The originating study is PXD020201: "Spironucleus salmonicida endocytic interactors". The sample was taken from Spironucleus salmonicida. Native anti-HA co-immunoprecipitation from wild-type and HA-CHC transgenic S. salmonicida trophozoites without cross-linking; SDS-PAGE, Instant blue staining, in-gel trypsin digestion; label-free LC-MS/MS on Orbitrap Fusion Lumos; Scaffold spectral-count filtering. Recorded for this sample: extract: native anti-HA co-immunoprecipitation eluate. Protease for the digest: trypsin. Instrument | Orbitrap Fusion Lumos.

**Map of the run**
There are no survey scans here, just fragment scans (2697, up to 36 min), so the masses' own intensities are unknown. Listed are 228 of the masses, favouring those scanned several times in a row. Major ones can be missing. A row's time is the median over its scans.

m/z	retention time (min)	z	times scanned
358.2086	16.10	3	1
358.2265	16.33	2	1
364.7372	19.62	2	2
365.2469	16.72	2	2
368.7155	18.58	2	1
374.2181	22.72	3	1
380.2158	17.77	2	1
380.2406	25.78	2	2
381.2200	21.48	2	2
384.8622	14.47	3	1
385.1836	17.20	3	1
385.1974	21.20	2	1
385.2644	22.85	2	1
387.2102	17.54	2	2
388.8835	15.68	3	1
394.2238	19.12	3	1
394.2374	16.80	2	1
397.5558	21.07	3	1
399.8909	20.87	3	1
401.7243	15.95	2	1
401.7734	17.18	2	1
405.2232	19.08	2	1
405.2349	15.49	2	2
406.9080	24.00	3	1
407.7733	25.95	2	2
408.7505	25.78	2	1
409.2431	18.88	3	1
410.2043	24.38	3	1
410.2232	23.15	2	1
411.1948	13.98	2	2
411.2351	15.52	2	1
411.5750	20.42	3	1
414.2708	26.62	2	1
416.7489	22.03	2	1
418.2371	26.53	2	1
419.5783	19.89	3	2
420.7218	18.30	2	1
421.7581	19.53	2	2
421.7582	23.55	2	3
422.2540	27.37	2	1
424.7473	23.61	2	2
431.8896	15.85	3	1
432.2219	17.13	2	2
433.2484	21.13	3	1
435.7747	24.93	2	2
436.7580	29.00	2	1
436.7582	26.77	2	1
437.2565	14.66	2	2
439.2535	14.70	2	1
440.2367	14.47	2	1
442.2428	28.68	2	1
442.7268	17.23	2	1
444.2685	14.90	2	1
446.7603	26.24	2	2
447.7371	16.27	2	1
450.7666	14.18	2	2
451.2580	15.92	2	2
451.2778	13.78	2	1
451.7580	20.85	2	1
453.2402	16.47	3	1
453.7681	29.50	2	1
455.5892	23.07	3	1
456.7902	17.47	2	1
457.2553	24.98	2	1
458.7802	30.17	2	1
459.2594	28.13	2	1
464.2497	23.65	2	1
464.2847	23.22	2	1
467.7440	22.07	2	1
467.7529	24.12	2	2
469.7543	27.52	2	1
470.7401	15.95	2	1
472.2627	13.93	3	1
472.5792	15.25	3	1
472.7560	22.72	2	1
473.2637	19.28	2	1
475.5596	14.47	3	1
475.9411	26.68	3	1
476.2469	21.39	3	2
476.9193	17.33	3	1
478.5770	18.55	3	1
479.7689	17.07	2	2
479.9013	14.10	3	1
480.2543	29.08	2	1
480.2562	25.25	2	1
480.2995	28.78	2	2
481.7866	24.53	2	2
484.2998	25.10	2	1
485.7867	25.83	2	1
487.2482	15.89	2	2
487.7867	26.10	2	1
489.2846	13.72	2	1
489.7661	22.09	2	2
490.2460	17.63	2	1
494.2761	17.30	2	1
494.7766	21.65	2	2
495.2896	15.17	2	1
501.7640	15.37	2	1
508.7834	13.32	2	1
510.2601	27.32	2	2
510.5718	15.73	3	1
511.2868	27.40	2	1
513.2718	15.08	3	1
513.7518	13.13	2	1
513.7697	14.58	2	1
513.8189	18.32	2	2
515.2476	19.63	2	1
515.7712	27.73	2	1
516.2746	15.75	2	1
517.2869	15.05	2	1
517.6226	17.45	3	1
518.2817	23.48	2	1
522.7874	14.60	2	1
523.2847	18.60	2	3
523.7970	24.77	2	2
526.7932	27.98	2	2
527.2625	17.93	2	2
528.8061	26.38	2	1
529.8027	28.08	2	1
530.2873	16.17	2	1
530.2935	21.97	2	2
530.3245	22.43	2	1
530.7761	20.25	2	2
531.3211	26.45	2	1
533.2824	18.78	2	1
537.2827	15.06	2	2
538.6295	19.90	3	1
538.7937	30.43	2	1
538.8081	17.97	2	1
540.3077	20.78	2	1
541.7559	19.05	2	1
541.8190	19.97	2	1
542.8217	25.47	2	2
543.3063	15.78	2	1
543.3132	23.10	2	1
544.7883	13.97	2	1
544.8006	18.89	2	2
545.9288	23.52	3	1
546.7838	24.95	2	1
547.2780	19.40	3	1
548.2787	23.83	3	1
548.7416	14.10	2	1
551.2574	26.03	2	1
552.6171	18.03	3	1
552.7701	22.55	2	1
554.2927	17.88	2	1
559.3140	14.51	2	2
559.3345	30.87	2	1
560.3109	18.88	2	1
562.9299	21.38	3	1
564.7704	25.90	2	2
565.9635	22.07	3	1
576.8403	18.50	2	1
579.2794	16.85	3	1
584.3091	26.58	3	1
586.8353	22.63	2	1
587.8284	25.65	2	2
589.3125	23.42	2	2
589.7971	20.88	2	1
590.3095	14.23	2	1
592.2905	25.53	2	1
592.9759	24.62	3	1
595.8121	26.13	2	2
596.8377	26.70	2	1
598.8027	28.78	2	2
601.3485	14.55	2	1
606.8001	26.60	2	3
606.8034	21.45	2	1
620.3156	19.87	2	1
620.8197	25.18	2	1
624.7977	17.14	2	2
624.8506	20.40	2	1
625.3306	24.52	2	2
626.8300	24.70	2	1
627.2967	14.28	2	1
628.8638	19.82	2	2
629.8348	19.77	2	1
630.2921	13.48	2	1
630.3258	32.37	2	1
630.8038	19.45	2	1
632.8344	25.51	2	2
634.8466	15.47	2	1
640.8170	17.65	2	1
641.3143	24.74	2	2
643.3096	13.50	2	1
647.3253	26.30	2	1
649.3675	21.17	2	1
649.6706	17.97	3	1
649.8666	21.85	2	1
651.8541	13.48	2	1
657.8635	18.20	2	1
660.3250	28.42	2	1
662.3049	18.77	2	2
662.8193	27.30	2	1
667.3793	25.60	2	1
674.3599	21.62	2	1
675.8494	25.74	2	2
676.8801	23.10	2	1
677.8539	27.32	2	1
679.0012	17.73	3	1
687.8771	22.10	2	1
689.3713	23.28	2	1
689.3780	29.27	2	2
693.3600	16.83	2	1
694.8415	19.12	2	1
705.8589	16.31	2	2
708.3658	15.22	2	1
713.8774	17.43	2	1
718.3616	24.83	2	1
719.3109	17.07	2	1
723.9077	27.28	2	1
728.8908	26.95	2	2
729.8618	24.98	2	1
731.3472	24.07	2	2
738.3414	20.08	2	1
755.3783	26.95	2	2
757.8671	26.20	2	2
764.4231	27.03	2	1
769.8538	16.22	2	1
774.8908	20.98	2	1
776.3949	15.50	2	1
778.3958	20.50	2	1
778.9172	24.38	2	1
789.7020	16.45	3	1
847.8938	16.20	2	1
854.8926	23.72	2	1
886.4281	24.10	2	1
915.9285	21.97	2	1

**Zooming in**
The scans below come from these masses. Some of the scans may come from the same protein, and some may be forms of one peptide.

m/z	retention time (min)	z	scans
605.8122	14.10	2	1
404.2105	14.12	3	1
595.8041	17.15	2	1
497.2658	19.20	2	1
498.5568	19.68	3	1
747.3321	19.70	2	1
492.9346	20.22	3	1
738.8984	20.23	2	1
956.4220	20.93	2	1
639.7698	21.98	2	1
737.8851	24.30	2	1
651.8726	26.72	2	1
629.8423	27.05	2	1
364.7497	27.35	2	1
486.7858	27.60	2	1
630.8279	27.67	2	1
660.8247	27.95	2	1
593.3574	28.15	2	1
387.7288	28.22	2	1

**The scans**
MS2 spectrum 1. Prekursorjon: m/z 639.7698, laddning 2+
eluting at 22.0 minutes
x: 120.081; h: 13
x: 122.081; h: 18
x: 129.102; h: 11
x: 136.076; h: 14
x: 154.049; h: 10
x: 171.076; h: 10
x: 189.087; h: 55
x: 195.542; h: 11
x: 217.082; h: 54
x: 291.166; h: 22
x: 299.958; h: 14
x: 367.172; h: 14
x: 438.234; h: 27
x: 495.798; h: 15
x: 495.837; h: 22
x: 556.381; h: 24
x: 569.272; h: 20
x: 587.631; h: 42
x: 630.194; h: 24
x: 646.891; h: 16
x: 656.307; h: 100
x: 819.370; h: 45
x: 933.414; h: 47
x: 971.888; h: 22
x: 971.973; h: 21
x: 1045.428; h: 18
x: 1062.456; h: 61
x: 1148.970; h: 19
Labelled peaks: 291.17: y3, 438.23: y4, 569.27: y5, 656.31: y6, 819.37: y7, 933.41: y8, 1062.46: y9, 217.08: b2, 129.10: y1-H2O, 1045.43: y9-NH3, 189.09: a2, 120.08: immonium F, 136.08: immonium Y
Plausible peptides:
- SEENYSMFSGK (prob. 0.99)
Source protein: Pyruvate-flavodoxin oxidoreductase 2 (SS50377_18347, K7R5F6)

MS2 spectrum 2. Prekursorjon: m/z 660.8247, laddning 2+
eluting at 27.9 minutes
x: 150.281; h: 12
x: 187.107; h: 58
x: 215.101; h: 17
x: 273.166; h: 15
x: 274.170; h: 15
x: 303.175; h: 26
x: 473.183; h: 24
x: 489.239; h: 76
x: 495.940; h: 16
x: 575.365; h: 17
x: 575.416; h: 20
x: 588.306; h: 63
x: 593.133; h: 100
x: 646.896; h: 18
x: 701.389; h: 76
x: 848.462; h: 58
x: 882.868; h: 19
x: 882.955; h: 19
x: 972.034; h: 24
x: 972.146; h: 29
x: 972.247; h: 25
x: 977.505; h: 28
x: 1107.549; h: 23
Labelled peaks: 303.18: y2, 489.24: y4, 588.31: y5, 701.39: y6, 848.46: y7, 977.51: y8, 215.10: b2, 473.18: b4, 187.11: a2
Plausible peptides:
- DVEEFLVGEQR (prob. 0.99)
Source protein: Pyruvate-flavodoxin oxidoreductase 2 (SS50377_18347, K7R5F6)

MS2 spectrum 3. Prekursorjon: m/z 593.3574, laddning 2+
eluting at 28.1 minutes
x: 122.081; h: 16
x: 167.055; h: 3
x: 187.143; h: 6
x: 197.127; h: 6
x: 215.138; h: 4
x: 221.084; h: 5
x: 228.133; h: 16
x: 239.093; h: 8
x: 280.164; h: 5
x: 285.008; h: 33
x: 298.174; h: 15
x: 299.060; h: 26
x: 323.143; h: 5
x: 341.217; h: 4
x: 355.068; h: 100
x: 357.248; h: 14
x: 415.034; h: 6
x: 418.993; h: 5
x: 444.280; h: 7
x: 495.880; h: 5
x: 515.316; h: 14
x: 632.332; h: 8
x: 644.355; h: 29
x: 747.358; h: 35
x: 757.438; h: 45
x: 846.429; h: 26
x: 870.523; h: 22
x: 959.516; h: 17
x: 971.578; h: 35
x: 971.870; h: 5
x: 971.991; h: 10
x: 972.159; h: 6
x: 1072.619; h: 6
Labelled peaks: 357.25: y3, 444.28: y4, 515.32: y5, 644.36: y6, 757.44: y7, 870.52: y8, 971.58: y9, 1072.62: y10, 215.14: b2, 197.13: b2-H2O, 298.17: b3-H2O, 187.14: a2
Plausible peptides:
- LTTLIEASPLK (prob. 0.99)
Source protein: Pyruvate-flavodoxin oxidoreductase 2 (SS50377_18347, K7R5F6)

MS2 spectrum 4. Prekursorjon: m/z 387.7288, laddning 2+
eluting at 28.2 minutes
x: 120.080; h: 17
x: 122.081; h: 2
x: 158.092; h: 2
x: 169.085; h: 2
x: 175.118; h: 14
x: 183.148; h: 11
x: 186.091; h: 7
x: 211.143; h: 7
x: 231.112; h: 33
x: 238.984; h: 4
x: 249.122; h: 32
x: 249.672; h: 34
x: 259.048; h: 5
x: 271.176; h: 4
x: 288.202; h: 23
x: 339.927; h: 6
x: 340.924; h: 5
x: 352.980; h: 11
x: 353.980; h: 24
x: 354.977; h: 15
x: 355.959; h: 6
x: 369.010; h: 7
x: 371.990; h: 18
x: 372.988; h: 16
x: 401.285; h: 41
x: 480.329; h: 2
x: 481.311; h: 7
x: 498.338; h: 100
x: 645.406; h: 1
Labelled peaks: 175.12: y1, 288.20: y2, 401.29: y3, 186.09: b2, 271.18: y2-NH3, 158.09: a2
Plausible peptides:
- GQTSLIR (prob. 0.50)
Source protein: Uncharacterized protein (SS50377_14296, V6LY57), if the peptide is right

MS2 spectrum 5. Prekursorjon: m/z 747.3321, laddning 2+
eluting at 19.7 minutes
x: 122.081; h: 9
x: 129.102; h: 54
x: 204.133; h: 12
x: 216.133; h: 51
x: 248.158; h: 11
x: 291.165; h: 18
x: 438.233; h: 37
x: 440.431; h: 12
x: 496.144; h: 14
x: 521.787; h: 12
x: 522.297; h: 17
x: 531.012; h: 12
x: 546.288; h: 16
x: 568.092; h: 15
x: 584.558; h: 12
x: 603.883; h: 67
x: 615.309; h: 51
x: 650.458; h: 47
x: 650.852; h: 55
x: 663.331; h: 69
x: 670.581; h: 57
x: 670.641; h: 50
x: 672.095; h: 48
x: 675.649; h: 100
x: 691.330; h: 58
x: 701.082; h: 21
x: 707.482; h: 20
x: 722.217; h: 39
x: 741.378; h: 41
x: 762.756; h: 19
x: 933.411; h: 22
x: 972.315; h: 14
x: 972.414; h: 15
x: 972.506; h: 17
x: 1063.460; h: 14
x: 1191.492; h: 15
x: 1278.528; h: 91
Compared with scan 1, this peptide measures about 215.12 Da heavier. The peaks in common include that scan's y3, y4 and y8.
Labelled peaks: 204.13: y2, 291.17: y3, 438.23: y4, 933.41: y8, 1191.49: y10, 1278.53: y11, 216.13: b2, 129.10: y1-H2O
Plausible peptides:
- SKSEENYSMFSGK (prob. 0.99)
Source protein: Pyruvate-flavodoxin oxidoreductase 2 (SS50377_18347, K7R5F6)

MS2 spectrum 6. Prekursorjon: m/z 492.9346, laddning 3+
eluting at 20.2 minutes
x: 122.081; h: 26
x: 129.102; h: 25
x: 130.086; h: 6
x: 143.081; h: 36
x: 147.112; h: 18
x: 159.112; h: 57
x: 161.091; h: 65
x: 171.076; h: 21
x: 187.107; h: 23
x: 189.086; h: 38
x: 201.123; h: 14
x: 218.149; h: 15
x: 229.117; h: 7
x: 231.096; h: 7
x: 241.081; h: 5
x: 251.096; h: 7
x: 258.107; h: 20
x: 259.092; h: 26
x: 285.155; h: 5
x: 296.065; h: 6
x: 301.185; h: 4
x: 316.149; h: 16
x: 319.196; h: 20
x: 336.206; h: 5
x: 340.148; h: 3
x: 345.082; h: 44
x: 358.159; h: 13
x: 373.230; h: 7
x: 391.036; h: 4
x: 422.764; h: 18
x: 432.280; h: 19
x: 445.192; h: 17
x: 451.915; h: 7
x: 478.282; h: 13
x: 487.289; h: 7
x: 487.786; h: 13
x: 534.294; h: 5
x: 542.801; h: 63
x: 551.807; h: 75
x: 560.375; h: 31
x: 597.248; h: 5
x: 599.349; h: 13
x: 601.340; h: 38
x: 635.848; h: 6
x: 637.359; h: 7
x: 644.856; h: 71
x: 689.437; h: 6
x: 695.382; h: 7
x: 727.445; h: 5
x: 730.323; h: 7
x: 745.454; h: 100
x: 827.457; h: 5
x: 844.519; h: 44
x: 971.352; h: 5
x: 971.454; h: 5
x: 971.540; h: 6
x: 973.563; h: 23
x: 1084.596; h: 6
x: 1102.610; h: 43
Labelled peaks: 147.11: y1, 218.15: y2, 319.20: y3, 432.28: y4, 560.38: y5, 745.45: y7, 373.23: y7++, 844.52: y8, 422.76: y8++, 973.56: y9, 487.29: y9++, 1102.61: y10, 551.81: y10++, 601.34: y11++, 644.86: y12++, 695.38: y13++, 189.09: b2, 129.10: y1-H2O, 130.09: y1-NH3, 201.12: y2-NH3, 301.19: y3-H2O, 336.21: y6-NH3++, 727.45: y7-H2O, 478.28: y9-H2O++, 1084.60: y10-H2O, 542.80: y10-H2O++, 635.85: y12-H2O++, 171.08: b2-H2O, 258.11: b3-H2O, 161.09: a2, 159.11: int(SV-CO), 187.11: int(SV), 229.12: int(VE), 231.10: int(EE-CO), 241.08: int(EE-H2O), 259.09: int(EE), 285.16: int(VGQ), 316.15: int(SVE), 340.15: int(VEE-H2O), 358.16: int(VEE), 445.19: int(SVEE)
Plausible peptides:
- STSVEEVGQKLTAK (prob. 0.99)
Source protein: Fe-S protein assembly chaperone HscA domain-containing protein (SS50377_24134, A0A9P8RYQ3)

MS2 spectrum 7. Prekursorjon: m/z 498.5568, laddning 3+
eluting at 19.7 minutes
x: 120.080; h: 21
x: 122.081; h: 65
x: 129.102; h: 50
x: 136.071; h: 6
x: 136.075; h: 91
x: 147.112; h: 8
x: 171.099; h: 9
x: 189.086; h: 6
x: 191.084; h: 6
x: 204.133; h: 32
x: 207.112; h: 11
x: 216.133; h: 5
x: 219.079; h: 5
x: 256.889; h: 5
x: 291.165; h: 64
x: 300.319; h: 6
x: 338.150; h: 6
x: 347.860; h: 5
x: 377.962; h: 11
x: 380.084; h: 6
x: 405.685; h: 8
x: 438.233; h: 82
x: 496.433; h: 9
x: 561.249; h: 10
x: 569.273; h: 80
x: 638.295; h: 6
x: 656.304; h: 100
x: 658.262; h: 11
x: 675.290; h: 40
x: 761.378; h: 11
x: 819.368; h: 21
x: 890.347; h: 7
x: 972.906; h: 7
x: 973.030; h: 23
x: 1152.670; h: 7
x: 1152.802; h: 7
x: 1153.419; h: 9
Same neutral mass as scan 5, in a different charge state and at about the same time. Shared peaks include that scan's b2, y2, y3 and y4.
Labelled peaks: 147.11: y1, 204.13: y2, 291.17: y3, 438.23: y4, 569.27: y5, 656.30: y6, 819.37: y7, 216.13: b2, 561.25: b5, 675.29: b6, 338.15: b6++, 129.10: y1-H2O, 638.30: y6-H2O, 658.26: b6-NH3, 191.08: int(SM-CO), 219.08: int(SM), 120.08: immonium F, 136.08: immonium Y
Plausible peptides:
- SKSEENYSMFSGK (prob. 0.99)
Source protein: Pyruvate-flavodoxin oxidoreductase 2 (SS50377_18347, K7R5F6)

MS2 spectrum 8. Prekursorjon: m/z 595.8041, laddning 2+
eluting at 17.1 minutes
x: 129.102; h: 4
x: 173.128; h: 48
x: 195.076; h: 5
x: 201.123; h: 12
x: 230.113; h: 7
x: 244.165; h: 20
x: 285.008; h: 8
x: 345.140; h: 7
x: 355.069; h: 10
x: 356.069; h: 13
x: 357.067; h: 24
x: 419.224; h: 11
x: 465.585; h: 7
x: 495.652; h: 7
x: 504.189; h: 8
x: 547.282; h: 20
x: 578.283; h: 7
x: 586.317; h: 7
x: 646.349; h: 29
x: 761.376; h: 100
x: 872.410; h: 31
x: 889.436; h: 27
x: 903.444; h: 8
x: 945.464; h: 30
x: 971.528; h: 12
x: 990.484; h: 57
Labelled peaks: 419.22: y4, 547.28: y5, 646.35: y6, 761.38: y7, 889.44: y8, 990.48: y9, 201.12: b2, 129.10: y1-H2O, 872.41: y8-NH3, 173.13: a2, 230.11: int(TQ), 345.14: int(TQD)
Plausible peptides:
- SLTQDVQNSAK (prob. 0.99)
Source protein: Uncharacterized protein (SS50377_13672, V6LRG3)

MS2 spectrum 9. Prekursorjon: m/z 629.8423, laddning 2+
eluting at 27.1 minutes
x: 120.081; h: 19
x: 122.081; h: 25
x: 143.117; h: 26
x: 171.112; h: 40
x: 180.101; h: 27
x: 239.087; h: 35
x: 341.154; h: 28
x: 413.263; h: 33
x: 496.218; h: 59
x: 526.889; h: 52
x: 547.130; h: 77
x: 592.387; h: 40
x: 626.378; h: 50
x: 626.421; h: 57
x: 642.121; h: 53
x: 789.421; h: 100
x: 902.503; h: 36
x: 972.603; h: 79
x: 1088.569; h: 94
Labelled peaks: 789.42: y6, 902.50: y7, 1088.57: y9, 171.11: b2, 143.12: a2
Plausible peptides:
- AVADISLQQWK (prob. 0.90)
Source protein: Fe-S protein assembly chaperone HscA domain-containing protein (SS50377_24134, A0A9P8RYQ3)

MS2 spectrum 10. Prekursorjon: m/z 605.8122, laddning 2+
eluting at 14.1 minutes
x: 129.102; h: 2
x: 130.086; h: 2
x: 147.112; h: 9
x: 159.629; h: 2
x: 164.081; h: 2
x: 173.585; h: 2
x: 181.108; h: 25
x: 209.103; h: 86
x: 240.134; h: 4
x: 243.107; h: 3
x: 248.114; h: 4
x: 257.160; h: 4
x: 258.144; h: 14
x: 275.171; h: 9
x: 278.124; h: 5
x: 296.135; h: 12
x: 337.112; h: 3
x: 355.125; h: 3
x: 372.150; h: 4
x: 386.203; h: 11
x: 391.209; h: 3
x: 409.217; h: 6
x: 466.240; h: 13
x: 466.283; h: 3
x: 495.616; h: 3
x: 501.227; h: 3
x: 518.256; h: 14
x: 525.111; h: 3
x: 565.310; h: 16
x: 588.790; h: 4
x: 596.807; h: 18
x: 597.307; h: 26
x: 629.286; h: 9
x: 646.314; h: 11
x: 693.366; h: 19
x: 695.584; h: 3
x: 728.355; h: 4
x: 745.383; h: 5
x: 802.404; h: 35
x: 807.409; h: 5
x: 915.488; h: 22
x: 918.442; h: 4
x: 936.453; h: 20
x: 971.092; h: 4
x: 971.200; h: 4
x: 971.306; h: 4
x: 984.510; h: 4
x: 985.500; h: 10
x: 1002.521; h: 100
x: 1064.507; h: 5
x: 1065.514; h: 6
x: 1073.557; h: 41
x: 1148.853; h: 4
Labelled peaks: 147.11: y1, 275.17: y2, 518.26: y4, 646.31: y5, 745.38: y6, 802.40: y7, 915.49: y8, 1002.52: y9, 1073.56: y10, 209.10: b2, 296.14: b3, 409.22: b4, 466.24: b5, 565.31: b6, 693.37: b7, 807.41: b8, 936.45: b9, 1064.51: b10, 129.10: y1-H2O, 130.09: y1-NH3, 257.16: y2-H2O, 258.14: y2-NH3, 386.20: y3-H2O, 501.23: y4-NH3, 629.29: y5-NH3, 728.36: y6-NH3, 984.51: y9-H2O, 985.50: y9-NH3, 278.12: b3-H2O, 391.21: b4-H2O, 918.44: b9-H2O, 181.11: a2, 596.81: prec-H2O++, 243.11: int(QN), 372.15: int(QNE), 597.31: prec-H2O++ 13C, 1065.51: b10 13C
Plausible peptides:
- HASLGVQNEQK (prob. 0.99)
Source protein: Pyruvate-flavodoxin oxidoreductase 2 (SS50377_18347, K7R5F6)

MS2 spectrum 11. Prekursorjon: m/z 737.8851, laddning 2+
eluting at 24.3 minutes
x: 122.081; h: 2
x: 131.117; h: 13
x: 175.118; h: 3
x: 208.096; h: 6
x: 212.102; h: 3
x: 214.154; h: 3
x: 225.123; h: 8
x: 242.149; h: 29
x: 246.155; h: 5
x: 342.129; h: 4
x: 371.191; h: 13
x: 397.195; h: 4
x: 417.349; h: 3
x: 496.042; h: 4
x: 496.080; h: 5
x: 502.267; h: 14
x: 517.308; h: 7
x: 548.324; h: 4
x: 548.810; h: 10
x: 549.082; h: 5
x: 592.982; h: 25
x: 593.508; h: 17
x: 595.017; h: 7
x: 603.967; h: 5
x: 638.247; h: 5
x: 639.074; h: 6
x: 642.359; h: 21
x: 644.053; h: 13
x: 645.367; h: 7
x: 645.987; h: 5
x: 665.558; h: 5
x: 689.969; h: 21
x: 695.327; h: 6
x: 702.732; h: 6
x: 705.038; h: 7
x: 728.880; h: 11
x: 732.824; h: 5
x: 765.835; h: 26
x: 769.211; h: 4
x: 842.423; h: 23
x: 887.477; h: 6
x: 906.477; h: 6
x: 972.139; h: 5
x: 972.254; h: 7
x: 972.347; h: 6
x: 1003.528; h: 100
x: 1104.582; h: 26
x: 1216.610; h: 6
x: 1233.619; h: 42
Labelled peaks: 175.12: y1, 246.16: y2, 517.31: y5, 645.37: y6, 906.48: y8, 1003.53: y9, 502.27: y9++, 1104.58: y10, 1233.62: y11, 242.15: b2, 371.19: b3, 225.12: b2-NH3, 214.15: a2, 728.88: prec-H2O++, 212.10: int(PN)
Plausible peptides:
- LQETPNFQSAIAR (prob. 0.99)
Source protein: Fe-S protein assembly chaperone HscA domain-containing protein (SS50377_24134, A0A9P8RYQ3)

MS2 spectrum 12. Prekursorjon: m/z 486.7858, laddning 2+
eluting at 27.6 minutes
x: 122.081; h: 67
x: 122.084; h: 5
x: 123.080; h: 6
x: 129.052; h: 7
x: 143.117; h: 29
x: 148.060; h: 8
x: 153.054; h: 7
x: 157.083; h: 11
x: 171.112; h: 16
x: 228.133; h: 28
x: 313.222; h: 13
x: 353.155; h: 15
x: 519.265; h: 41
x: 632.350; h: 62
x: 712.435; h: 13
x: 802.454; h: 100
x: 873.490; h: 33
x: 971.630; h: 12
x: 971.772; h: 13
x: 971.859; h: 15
Labelled peaks: 519.27: y4, 632.35: y5, 802.45: y7, 873.49: y8, 171.11: b2, 228.13: b3, 143.12: a2
Plausible peptides:
- VAGIITWGR (prob. 0.99)
Source protein: Outer-arm dynein gamma (SS50377_25666, A0A9P8LNL6)

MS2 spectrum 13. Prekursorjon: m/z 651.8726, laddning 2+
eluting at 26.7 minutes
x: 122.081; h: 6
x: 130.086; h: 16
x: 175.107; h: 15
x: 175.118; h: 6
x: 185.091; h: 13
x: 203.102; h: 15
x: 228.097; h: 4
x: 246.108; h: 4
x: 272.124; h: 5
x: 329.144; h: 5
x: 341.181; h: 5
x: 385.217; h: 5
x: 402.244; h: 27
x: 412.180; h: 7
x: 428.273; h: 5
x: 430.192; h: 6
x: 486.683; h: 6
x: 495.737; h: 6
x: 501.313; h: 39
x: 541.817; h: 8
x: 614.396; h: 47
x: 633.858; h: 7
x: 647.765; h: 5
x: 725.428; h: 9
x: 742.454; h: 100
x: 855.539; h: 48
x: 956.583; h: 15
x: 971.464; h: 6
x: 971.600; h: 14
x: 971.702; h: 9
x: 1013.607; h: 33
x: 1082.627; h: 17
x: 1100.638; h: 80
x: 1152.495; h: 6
Labelled peaks: 175.12: y1, 402.24: y3, 501.31: y4, 614.40: y5, 742.45: y6, 855.54: y7, 428.27: y7++, 956.58: y8, 1013.61: y9, 1100.64: y10, 203.10: b2, 385.22: y3-NH3, 725.43: y6-NH3, 1082.63: y10-H2O, 541.82: y10-H2O++, 185.09: b2-H2O, 272.12: b3-H2O, 329.14: b4-H2O, 430.19: b5-H2O, 175.11: a2, 228.10: int(TSG-H2O), 246.11: int(TSG)
Plausible peptides:
- TTSGTIQLVNLR (prob. 0.99)
Source protein: Fe-S protein assembly chaperone HscA domain-containing protein (SS50377_24134, A0A9P8RYQ3)

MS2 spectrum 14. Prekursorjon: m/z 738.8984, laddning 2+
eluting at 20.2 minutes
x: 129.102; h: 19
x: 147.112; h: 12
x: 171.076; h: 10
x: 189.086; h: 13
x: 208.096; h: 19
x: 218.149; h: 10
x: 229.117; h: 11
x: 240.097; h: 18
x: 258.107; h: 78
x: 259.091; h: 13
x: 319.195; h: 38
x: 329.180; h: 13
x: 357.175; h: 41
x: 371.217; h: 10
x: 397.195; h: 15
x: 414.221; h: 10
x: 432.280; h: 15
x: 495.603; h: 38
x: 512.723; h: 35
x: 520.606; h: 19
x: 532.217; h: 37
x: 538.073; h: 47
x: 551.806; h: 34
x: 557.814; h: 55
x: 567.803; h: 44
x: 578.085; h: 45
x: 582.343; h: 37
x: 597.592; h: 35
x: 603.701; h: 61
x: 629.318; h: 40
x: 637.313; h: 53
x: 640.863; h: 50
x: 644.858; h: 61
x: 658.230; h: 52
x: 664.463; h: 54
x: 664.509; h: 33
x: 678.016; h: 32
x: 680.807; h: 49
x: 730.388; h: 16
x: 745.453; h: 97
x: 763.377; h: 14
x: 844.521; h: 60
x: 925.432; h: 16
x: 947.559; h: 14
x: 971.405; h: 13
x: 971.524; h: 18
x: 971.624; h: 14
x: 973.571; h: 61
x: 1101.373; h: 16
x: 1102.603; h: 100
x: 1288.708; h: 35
The same neutral mass as scan 6, in a different charge state and at about the same time. Shared peaks include that scan's y3, y4, y7, y8, y9, y10, y10++ and y12++.
Labelled peaks: 147.11: y1, 218.15: y2, 319.20: y3, 432.28: y4, 745.45: y7, 844.52: y8, 973.57: y9, 1102.60: y10, 551.81: y10++, 1288.71: y12, 644.86: y12++, 189.09: b2, 129.10: y1-H2O, 171.08: b2-H2O, 258.11: b3-H2O, 357.18: b4-H2O, 730.39: prec-NH3++
Plausible peptides:
- STSVEEVGQKLTAK (prob. 0.99)
Source protein: Fe-S protein assembly chaperone HscA domain-containing protein (SS50377_24134, A0A9P8RYQ3)

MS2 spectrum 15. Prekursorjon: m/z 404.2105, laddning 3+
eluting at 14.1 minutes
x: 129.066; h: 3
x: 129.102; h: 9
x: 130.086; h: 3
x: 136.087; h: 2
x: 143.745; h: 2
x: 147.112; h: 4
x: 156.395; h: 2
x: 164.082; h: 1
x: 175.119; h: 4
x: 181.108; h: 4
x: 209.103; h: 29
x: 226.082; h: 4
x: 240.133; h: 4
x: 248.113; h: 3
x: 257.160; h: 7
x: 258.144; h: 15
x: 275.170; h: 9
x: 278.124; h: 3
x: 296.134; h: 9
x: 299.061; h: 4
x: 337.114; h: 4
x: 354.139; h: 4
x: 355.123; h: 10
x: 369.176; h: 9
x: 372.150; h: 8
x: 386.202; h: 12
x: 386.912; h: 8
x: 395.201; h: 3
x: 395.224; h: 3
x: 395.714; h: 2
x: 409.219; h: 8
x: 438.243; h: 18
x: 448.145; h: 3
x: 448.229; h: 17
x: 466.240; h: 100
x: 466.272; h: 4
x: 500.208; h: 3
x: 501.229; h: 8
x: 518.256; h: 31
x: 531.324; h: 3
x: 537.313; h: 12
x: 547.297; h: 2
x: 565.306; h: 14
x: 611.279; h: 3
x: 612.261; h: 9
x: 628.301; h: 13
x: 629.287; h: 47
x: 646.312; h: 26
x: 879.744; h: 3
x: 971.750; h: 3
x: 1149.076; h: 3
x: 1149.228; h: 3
Same neutral mass as scan 10, in a different charge state and at about the same time. Shared peaks include that scan's b3, b4, b5, b6, y1, y2, y4 and y5.
Labelled peaks: 147.11: y1, 275.17: y2, 518.26: y4, 646.31: y5, 209.10: b2, 296.13: b3, 409.22: b4, 466.24: b5, 565.31: b6, 129.10: y1-H2O, 130.09: y1-NH3, 257.16: y2-H2O, 258.14: y2-NH3, 386.20: y3-H2O, 501.23: y4-NH3, 628.30: y5-H2O, 629.29: y5-NH3, 278.12: b3-H2O, 448.23: b5-H2O, 547.30: b6-H2O, 395.20: b8-H2O++, 181.11: a2, 438.24: a5, 537.31: a6, 354.14: int(QNE-H2O), 372.15: int(QNE), 500.21: int(QNEQ)
Plausible peptides:
- HASLGVQNEQK (prob. 0.99)
Source protein: Pyruvate-flavodoxin oxidoreductase 2 (SS50377_18347, K7R5F6)

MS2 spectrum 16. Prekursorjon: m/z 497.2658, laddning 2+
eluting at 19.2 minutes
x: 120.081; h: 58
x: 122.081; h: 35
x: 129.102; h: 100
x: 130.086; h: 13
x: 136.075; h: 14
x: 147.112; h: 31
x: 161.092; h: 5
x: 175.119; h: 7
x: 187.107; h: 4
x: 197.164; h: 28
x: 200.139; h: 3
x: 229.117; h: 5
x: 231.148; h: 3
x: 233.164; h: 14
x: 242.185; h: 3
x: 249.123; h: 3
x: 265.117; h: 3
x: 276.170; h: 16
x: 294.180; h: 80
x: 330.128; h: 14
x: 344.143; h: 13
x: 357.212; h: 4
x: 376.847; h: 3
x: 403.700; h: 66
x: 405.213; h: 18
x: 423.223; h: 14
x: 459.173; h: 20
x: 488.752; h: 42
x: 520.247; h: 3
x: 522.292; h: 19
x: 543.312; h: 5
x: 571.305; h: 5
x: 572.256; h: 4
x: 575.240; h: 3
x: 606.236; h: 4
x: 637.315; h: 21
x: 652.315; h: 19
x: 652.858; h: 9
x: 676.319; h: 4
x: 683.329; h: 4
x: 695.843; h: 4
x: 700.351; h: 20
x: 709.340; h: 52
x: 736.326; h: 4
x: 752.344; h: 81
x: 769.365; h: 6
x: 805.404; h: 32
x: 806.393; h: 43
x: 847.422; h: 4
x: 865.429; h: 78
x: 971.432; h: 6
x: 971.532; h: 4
Labelled peaks: 147.11: y1, 294.18: y2, 423.22: y3, 522.29: y4, 637.32: y5, 752.34: y6, 865.43: y7, 242.19: b2, 357.21: b3, 571.31: b5, 700.35: b6, 847.42: b7, 129.10: y1-H2O, 130.09: y1-NH3, 276.17: y2-H2O, 405.21: y3-H2O, 683.33: b6-NH3, 543.31: a5, 488.75: prec-NH3++, 229.12: int(ID), 330.13: int(DDV), 344.14: int(IDD), 459.17: int(DDVE), 120.08: immonium F
Plausible peptides:
- KIDDVEFK (prob. 0.99)
Source protein: Fe-S protein assembly chaperone HscA domain-containing protein (SS50377_24134, A0A9P8RYQ3)

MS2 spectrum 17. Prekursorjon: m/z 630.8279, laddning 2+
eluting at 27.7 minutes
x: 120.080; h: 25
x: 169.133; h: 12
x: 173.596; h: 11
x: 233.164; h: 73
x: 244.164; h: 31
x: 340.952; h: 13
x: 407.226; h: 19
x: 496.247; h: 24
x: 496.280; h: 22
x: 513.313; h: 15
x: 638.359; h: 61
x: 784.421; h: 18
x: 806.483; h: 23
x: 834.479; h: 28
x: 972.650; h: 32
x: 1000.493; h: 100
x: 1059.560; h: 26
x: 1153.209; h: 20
Labelled peaks: 244.16: y2, 407.23: y3, 784.42: y6, 1000.49: y8, 233.16: a2, 120.08: immonium F
Plausible peptides:
- FITDTIYYPK (prob. 0.90)
Source protein: Fe-S protein assembly chaperone HscA domain-containing protein (SS50377_24134, A0A9P8RYQ3)
Looks chimeric with: RGDLPVPVPANYTPIAGR, charge 3, m/z 631.68; its peaks: 513.31: y5, 638.36: b6, 834.48: b8, 1059.56: y10

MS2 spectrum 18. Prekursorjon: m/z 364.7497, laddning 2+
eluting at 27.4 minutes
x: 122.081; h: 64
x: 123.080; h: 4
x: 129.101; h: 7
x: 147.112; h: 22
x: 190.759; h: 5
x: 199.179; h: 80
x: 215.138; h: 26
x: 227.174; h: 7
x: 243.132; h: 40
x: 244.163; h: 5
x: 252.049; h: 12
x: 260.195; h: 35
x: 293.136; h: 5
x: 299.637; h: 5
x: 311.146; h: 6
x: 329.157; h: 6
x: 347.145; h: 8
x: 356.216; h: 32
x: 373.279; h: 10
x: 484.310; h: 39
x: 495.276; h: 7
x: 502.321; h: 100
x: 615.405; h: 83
Labelled peaks: nothing assigned
Plausible peptides: unassigned

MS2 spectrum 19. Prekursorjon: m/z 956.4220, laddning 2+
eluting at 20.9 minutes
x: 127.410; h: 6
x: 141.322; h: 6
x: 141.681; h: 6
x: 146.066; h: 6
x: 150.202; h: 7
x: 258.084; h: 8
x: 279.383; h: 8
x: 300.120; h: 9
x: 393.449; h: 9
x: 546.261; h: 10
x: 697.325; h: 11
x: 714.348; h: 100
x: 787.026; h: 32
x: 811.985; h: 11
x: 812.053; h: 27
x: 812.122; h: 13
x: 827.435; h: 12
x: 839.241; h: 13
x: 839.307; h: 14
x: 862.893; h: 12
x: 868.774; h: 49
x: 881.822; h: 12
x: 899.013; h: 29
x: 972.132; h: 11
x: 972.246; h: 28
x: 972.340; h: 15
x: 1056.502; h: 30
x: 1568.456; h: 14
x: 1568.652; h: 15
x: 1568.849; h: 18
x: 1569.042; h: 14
Labelled peaks: 546.26: y4, 714.35: y6, 827.44: y7, 1056.50: y9, 697.33: y6-NH3
Plausible peptides:
- YTDDM[+15.9949]TINDLPAQQDR (prob. 0.90)
Source protein: Fe-S protein assembly chaperone HscA domain-containing protein (SS50377_24134, A0A9P8RYQ3)

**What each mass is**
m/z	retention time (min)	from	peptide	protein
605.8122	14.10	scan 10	HASLGVQNEQK	Pyruvate-flavodoxin oxidoreductase 2 (K7R5F6)
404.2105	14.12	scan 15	HASLGVQNEQK	Pyruvate-flavodoxin oxidoreductase 2 (K7R5F6)
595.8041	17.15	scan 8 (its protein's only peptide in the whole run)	SLTQDVQNSAK	Uncharacterized protein (V6LRG3) (rests on one peptide)
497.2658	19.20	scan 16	KIDDVEFK	Fe-S protein assembly chaperone HscA domain-containing protein (A0A9P8RYQ3)
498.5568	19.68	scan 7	SKSEENYSMFSGK	Pyruvate-flavodoxin oxidoreductase 2 (K7R5F6)
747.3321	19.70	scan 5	SKSEENYSMFSGK	Pyruvate-flavodoxin oxidoreductase 2 (K7R5F6)
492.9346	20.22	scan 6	STSVEEVGQKLTAK	Fe-S protein assembly chaperone HscA domain-containing protein (A0A9P8RYQ3)
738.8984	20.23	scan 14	STSVEEVGQKLTAK	Fe-S protein assembly chaperone HscA domain-containing protein (A0A9P8RYQ3)
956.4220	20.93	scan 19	YTDDM[+15.9949]TINDLPAQQDR	Fe-S protein assembly chaperone HscA domain-containing protein (A0A9P8RYQ3)
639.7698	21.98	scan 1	SEENYSMFSGK	Pyruvate-flavodoxin oxidoreductase 2 (K7R5F6)
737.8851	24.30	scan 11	LQETPNFQSAIAR	Fe-S protein assembly chaperone HscA domain-containing protein (A0A9P8RYQ3)
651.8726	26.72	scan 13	TTSGTIQLVNLR	Fe-S protein assembly chaperone HscA domain-containing protein (A0A9P8RYQ3)
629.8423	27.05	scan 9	AVADISLQQWK	Fe-S protein assembly chaperone HscA domain-containing protein (A0A9P8RYQ3)
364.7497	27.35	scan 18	not assigned	-
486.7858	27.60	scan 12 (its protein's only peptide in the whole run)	VAGIITWGR	Outer-arm dynein gamma (A0A9P8LNL6) (rests on one peptide)
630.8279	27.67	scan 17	FITDTIYYPK	Fe-S protein assembly chaperone HscA domain-containing protein (A0A9P8RYQ3)
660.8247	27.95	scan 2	DVEEFLVGEQR	Pyruvate-flavodoxin oxidoreductase 2 (K7R5F6)
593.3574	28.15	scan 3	LTTLIEASPLK	Pyruvate-flavodoxin oxidoreductase 2 (K7R5F6)
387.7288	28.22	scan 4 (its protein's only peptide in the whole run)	GQTSLIR (only a guess)	Uncharacterized protein (V6LY57), if the peptide is right (rests on one peptide)

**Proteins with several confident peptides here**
- Scans 1, 2, 3, 5, 7, 10 and 15: 5 peptides of Pyruvate-flavodoxin oxidoreductase 2 (SS50377_18347, K7R5F6). These scans cover residues 929-939, 1010-1020, 1112-1122 and 1128-1140 of its 1164 residues.
- Scans 6, 9, 11, 13, 14, 16, 17 and 19: 7 peptides of Fe-S protein assembly chaperone HscA domain-containing protein (SS50377_24134, A0A9P8RYQ3). These scans cover residues 22-33, 398-408, 589-604, 607-614, 727-740, 1106-1118 and 1320-1329 of its 1363 residues.